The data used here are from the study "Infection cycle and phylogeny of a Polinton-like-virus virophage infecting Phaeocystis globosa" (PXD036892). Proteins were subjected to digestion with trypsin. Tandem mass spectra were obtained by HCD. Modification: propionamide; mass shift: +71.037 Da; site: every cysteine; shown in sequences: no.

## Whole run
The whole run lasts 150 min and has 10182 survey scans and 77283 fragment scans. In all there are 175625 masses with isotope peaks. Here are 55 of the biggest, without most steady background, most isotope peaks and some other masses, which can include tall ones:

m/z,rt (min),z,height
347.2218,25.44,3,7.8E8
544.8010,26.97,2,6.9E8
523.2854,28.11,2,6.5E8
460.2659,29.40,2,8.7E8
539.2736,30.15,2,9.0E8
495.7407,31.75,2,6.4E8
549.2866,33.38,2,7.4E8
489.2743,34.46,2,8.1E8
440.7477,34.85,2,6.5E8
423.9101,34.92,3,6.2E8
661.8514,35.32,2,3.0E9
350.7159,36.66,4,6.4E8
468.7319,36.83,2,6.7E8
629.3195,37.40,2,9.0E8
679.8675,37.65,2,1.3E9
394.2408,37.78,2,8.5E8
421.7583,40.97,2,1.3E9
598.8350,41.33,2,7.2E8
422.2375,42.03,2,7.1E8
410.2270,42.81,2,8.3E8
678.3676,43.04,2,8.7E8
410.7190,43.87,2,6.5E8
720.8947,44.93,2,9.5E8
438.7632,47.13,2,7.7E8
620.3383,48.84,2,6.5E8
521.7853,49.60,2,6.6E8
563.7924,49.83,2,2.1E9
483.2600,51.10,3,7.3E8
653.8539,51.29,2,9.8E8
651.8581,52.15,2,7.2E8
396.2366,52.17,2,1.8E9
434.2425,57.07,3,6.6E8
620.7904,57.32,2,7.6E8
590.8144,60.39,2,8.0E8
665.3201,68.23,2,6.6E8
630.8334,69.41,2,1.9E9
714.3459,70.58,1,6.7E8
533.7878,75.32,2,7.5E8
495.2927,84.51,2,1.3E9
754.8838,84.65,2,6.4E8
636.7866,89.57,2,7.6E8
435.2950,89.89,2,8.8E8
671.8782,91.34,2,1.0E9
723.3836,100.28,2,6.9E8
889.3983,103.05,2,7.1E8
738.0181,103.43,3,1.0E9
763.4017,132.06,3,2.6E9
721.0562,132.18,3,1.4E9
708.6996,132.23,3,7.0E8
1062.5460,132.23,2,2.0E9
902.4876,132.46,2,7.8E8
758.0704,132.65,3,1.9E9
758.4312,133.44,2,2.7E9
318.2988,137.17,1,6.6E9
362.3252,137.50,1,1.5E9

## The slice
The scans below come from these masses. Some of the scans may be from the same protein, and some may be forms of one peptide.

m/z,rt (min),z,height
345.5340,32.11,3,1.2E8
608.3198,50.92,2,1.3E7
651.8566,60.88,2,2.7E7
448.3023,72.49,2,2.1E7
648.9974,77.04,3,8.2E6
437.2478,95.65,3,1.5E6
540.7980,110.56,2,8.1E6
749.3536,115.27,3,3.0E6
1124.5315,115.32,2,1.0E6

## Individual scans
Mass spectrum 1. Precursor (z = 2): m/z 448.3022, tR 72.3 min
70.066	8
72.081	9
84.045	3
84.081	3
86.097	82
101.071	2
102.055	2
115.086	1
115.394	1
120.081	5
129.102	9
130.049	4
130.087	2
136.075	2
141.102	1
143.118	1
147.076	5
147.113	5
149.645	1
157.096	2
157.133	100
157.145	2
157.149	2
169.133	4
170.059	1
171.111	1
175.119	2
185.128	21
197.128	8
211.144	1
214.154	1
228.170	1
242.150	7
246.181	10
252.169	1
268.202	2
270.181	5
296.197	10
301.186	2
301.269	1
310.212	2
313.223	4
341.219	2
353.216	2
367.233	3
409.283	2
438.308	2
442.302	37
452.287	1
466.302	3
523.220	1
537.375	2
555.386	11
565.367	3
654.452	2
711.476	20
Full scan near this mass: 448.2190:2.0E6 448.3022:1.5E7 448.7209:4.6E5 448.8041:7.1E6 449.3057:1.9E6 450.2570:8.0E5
Fragment assignments: 157.133: a2 | 86.097: immonium L/I | 442.302: y4 | 185.128: b2 | 711.476: y7 | 555.386: y5 | 246.181: y2 | 296.197: int. PVV | 72.081: immonium V | 129.102: y1-H2O | 70.066: immonium P | 197.128: int. PV | 242.150: b3 | 147.113: y1 | 270.181: int. LGV | 169.133: int. PV-CO | 313.223: a4 | 84.081: immonium K-NH3 | 367.233: int. GVLP | 310.212: int. VLP | 409.283: int. VLPV | 654.452: y6 | 130.087: y1-NH3 | 341.219: b4 | 157.096: int. GV | 171.111: int. LG | 228.170: y2-H2O | 214.154: a3 | 143.118: int. LG-CO | 211.144: int. LP
Top candidate: ALGVLPVVK (99%)

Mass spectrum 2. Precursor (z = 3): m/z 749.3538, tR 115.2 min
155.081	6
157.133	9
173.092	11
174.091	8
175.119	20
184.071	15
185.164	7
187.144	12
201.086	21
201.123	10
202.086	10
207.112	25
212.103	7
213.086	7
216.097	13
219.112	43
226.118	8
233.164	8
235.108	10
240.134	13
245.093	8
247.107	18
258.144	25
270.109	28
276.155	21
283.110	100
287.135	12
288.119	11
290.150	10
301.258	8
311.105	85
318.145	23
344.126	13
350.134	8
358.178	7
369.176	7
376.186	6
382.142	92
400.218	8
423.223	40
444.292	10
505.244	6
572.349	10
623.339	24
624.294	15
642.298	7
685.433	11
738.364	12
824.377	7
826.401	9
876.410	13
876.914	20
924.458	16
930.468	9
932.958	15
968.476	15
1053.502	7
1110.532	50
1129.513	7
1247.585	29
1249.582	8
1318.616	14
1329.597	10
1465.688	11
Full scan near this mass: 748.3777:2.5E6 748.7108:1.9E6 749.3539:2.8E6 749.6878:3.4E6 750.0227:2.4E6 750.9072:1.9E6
Fragment assignments: 283.110: a2 | 382.142: b3 | 311.105: b2 | 1110.532: y10 | 219.112: int. AF | 423.223: y3 | 1247.585: y11 | 258.144: y2-H2O | 207.112: int. YA-CO | 623.339: y5 | 318.145: b3-CH4SO | 276.155: y2 | 876.914: y16²⁺+i | 247.107: b2-CH4SO | 924.458: y8 | 932.958: y17²⁺ | 624.294: y11²⁺ | 968.476: y18²⁺ | 1318.616: y12 | 876.410: y16²⁺ | 216.097: int. SQ | 287.135: int. SQA | 738.364: y6 | 1465.688: y13 | 290.150: int. AFA | 201.123: int. LS | 235.108: int. YA | 400.218: int. ALSQ | 1053.502: y9 | 824.377: y15-NH3²⁺
Top candidate: M(ox)YALSQAFAHGESVDSIFEK (99%)

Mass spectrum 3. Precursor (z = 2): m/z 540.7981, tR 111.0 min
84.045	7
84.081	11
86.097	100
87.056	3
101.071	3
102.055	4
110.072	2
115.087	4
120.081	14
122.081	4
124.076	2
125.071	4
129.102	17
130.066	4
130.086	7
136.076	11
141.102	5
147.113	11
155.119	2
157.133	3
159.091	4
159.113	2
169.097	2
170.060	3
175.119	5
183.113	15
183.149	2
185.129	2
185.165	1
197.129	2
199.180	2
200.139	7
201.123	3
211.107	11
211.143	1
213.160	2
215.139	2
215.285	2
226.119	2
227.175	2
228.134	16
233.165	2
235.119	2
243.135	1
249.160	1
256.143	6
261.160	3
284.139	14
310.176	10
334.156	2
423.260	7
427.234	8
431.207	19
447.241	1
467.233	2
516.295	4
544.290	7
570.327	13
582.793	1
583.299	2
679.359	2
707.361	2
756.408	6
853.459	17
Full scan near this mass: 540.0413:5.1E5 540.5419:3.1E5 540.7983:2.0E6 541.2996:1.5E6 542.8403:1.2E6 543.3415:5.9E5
Fragment assignments: 86.097: immonium L/I | 431.207: int. PWF | 853.459: y6 | 129.102: y1-H2O | 228.134: b2 | 284.139: int. PW | 120.081: immonium F | 570.327: y4 | 147.113: y1 | 136.076: immonium Y | 84.081: immonium K-NH3 | 211.107: b2-NH3 | 310.176: y2 | 427.234: y6²⁺ | 544.290: int. PWFL | 200.139: a2 | 423.260: y3 | 130.086: y1-NH3 | 756.408: y5 | 256.143: int. PW-CO | 159.091: immonium W | 87.056: immonium N | 261.160: int. FL | 334.156: int. WF | 233.165: int. FL-CO | 447.241: int. WFL
Top candidate: INPWFLYK (99%)

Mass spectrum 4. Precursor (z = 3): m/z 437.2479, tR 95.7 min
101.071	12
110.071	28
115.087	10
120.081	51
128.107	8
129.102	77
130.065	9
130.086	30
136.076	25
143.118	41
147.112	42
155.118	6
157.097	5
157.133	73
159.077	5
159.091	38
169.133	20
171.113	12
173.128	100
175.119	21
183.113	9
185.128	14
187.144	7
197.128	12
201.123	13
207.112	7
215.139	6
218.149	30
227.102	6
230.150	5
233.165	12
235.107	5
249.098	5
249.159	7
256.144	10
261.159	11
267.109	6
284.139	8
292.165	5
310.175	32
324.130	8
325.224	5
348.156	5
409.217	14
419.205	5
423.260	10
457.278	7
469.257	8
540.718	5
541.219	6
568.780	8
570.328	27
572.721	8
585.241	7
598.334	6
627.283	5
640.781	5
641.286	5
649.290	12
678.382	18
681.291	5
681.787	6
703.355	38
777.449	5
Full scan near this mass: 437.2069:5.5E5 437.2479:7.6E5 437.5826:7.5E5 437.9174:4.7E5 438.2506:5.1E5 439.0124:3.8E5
Compared with scan 3, this peptide measures about 229.14 Da heavier. Recurring here: that scan's y1, y2, y3 and y4. Moved by the same mass: scan 3's b2 to 457.278 (b4 here).
Fragment assignments: 129.102: y1-H2O | 120.081: immonium F | 147.112: y1 | 159.091: immonium W | 310.175: y2 | 130.086: y1-NH3 | 570.328: y4 | 136.076: immonium Y | 423.260: y3 | 457.278: b4 | 292.165: y2-H2O | 230.150: b2 | 325.224: b3-H2O
Top candidate: TKINPWFLYK (99%)

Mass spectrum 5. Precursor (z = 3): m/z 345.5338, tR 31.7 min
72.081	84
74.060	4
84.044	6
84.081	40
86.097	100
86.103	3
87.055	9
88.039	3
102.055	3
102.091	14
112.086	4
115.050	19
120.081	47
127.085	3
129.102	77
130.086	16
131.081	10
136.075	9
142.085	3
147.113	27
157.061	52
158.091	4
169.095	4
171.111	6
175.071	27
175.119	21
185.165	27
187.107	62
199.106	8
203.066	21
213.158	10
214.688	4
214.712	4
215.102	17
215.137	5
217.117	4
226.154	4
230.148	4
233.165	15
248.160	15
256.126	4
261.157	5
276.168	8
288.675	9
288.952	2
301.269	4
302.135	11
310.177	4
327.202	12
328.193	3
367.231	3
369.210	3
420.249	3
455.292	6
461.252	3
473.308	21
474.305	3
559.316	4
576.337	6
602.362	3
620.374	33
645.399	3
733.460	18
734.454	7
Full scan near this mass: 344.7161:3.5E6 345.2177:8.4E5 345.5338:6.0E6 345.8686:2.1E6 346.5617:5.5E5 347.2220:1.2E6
Fragment assignments: no ion series assigned
Top candidate: unassigned

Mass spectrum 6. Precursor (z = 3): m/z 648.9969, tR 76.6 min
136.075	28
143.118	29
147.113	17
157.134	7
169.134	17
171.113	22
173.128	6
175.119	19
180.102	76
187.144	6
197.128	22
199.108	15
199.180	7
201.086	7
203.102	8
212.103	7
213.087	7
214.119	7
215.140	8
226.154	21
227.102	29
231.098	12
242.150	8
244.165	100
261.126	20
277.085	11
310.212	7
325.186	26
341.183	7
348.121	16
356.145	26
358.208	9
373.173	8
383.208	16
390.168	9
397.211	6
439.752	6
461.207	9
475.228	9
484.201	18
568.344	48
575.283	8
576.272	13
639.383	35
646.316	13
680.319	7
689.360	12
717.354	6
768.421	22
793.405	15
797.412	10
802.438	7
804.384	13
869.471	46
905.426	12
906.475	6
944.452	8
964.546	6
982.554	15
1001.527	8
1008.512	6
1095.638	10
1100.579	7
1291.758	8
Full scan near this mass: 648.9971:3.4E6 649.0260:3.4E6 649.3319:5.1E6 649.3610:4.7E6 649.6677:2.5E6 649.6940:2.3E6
Fragment assignments: no ion series assigned
Top candidate: unknown

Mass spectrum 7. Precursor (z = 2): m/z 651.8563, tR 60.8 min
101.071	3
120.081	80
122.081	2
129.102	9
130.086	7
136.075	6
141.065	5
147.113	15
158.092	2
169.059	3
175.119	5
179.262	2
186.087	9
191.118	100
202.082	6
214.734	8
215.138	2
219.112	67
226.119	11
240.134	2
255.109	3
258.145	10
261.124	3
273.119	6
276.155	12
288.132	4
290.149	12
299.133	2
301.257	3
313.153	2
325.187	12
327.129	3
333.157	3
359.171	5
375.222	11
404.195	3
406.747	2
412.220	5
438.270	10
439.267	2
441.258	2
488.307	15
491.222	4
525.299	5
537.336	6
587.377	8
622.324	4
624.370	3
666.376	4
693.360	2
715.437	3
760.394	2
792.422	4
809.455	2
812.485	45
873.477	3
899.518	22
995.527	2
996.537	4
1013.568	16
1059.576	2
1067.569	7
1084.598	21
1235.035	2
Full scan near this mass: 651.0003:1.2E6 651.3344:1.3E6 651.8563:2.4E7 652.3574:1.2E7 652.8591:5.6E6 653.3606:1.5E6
Fragment assignments: 191.118: a2 | 120.081: immonium F | 219.112: b2 | 812.485: y7 | 899.518: y8 | 1084.598: y10 | 1013.568: y9 | 147.113: y1 | 488.307: y4 | 325.187: int. PQV | 276.155: y2 | 290.149: b3 | 375.222: y3 | 226.119: int. PQ | 258.145: y2-H2O | 438.270: int. PQVL | 186.087: int. AN | 129.102: y1-H2O | 587.377: y5 | 1067.569: y10-NH3 | 130.086: y1-NH3 | 273.119: int. ANS | 202.082: int. NS | 537.336: int. PQVLV | 412.220: int. SPQV | 996.537: y9-NH3 | 491.222: b5 | 333.157: int. FAN | 715.437: y6 | 255.109: int. ANS-H2O | 101.071: immonium Q | 404.195: b4 | 313.153: int. SPQ | 406.747: y7²⁺ | 158.092: int. AN-CO | 441.258: y8-H2O²⁺ | 299.133: int. NSP
Top candidate: AFANSPQVLVEK (99%)

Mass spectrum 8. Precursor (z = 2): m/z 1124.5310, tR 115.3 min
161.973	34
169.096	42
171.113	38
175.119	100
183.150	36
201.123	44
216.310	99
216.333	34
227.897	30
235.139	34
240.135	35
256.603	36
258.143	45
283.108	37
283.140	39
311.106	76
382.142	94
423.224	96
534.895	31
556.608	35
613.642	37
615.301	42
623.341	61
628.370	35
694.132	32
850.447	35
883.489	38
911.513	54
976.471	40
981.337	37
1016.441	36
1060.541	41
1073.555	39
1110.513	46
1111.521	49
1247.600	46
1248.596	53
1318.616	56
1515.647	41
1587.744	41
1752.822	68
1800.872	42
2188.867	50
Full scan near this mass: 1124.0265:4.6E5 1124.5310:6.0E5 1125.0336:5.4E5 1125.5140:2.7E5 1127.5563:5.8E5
Fragment assignments: 423.224: y3 | 382.142: b3 | 311.106: b2 | 623.341: y5 | 1318.616: y12 | 1248.596: y11+i | 1111.521: y10+i | 1110.513: y10 | 1247.600: y11 | 258.143: y2-H2O | 615.301: y11-H2O²⁺ | 283.108: a2
Top candidate: M(ox)YALSQAFAHGESVDSIFEK via the M+2 peak (90%)

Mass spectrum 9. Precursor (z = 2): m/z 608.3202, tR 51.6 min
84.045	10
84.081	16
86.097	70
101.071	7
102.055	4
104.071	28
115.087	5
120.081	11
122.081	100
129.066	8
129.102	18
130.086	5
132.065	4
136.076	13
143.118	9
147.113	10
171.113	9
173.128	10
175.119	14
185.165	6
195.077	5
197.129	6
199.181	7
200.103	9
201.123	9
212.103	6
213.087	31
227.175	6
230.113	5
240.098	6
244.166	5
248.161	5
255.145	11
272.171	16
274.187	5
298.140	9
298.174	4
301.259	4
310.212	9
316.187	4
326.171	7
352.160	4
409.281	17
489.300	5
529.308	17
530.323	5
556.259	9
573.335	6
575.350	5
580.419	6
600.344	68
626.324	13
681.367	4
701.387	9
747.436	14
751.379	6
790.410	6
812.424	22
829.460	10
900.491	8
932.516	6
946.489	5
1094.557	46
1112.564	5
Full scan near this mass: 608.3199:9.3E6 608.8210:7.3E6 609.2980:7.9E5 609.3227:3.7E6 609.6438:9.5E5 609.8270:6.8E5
Fragment assignments: 86.097: immonium L/I | 812.424: y7-NH3 | 175.119: y1 | 829.460: y7 | 84.045: immonium E-H2O | 298.140: b3-H2O | 900.491: y8 | 101.071: immonium Q | 573.335: y5 | 274.187: y2 | 102.055: immonium E
Top candidate: DSLAQQAVEVR (99%)

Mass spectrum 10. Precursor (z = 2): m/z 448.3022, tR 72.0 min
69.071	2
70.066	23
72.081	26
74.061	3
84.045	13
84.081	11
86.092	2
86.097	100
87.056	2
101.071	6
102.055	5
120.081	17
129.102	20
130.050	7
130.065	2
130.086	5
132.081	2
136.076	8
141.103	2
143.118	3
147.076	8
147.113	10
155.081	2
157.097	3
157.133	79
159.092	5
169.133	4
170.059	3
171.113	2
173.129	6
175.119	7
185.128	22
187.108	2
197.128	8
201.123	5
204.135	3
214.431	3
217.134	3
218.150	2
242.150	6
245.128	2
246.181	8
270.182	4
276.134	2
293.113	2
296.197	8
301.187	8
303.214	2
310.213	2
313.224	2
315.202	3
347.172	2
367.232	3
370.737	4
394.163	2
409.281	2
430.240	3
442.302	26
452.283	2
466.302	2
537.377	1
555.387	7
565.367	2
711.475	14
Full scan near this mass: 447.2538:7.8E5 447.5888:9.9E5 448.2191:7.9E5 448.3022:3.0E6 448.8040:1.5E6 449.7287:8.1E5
The same precursor as scan 1 and at about the same time. The peaks in common include scan 1's b2, b3, y1, y2, y4, y5 and y7.
Fragment assignments: 86.097: immonium L/I | 157.133: a2 | 442.302: y4 | 72.081: immonium V | 70.066: immonium P | 185.128: b2 | 129.102: y1-H2O | 711.475: y7 | 84.081: immonium K-NH3 | 147.113: y1 | 246.181: y2 | 197.128: int. PV | 296.197: int. PVV | 555.387: y5 | 242.150: b3 | 130.086: y1-NH3 | 169.133: int. PV-CO | 270.182: int. LGV | 367.232: int. GVLP | 143.118: int. LG-CO | 157.097: int. GV | 310.213: int. VLP | 409.281: int. VLPV | 171.113: int. LG
Top candidate: ALGVLPVVK (99%)

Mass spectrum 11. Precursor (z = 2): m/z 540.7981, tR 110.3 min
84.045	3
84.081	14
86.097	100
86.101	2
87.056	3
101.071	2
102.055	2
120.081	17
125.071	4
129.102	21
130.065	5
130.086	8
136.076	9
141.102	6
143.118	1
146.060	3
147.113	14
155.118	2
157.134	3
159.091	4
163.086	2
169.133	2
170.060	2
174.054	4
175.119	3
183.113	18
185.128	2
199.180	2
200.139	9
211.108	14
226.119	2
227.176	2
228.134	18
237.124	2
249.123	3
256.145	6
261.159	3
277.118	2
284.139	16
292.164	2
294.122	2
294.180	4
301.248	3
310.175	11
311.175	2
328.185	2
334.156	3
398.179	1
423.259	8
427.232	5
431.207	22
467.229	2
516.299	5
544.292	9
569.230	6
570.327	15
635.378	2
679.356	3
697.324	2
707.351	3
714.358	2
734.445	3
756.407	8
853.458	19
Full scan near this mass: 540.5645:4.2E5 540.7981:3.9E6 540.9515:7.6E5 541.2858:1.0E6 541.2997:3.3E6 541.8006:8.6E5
The same precursor as scan 3. Recurring here: scan 3's b2, y1, y2, y3, y4, y5, y6 and y6²⁺.
Fragment assignments: 86.097: immonium L/I | 431.207: int. PWF | 129.102: y1-H2O | 853.458: y6 | 228.134: b2 | 120.081: immonium F | 284.139: int. PW | 570.327: y4 | 211.108: b2-NH3 | 147.113: y1 | 84.081: immonium K-NH3 | 310.175: y2 | 544.292: int. PWFL | 136.076: immonium Y | 200.139: a2 | 423.259: y3 | 130.086: y1-NH3 | 756.407: y5 | 256.145: int. PW-CO | 427.232: y6²⁺ | 159.091: immonium W | 707.351: int. PWFLY | 261.159: int. FL | 87.056: immonium N | 334.156: int. WF | 292.164: y2-H2O | 398.179: int. NPW
Top candidate: INPWFLYK (99%)

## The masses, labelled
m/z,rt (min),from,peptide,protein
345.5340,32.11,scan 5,not assigned,-
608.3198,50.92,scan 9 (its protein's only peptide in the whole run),DSLAQQAVEVR,Sulfatase-modifying factor enzyme-like domain-containing protein (A0A7S0HX92) (rests on one peptide)
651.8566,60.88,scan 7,AFANSPQVLVEK,ATP-grasp domain-containing protein (A0A7S0H792)
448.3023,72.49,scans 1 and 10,ALGVLPVVK,ATP-grasp domain-containing protein (A0A7S0H792)
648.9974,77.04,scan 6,not assigned,-
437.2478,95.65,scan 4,TKINPWFLYK,ATP-grasp domain-containing protein (A0A7S0H792)
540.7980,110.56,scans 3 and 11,INPWFLYK,ATP-grasp domain-containing protein (A0A7S0H792)
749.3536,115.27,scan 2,M(ox)YALSQAFAHGESVDSIFEK,ATP-grasp domain-containing protein (A0A7S0H792)
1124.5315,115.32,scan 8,M(ox)YALSQAFAHGESVDSIFEK via the M+2 peak,ATP-grasp domain-containing protein (A0A7S0H792)

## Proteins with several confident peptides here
- Scans 1, 2, 3, 4, 7, 8, 10 and 11: 5 peptides of ATP-grasp domain-containing protein (PANT1444_LOCUS1852, A0A7S0H792, Phaeocystis antarctica). These scans cover residues 24-35, 262-291 and 345-353 of its 446 residues.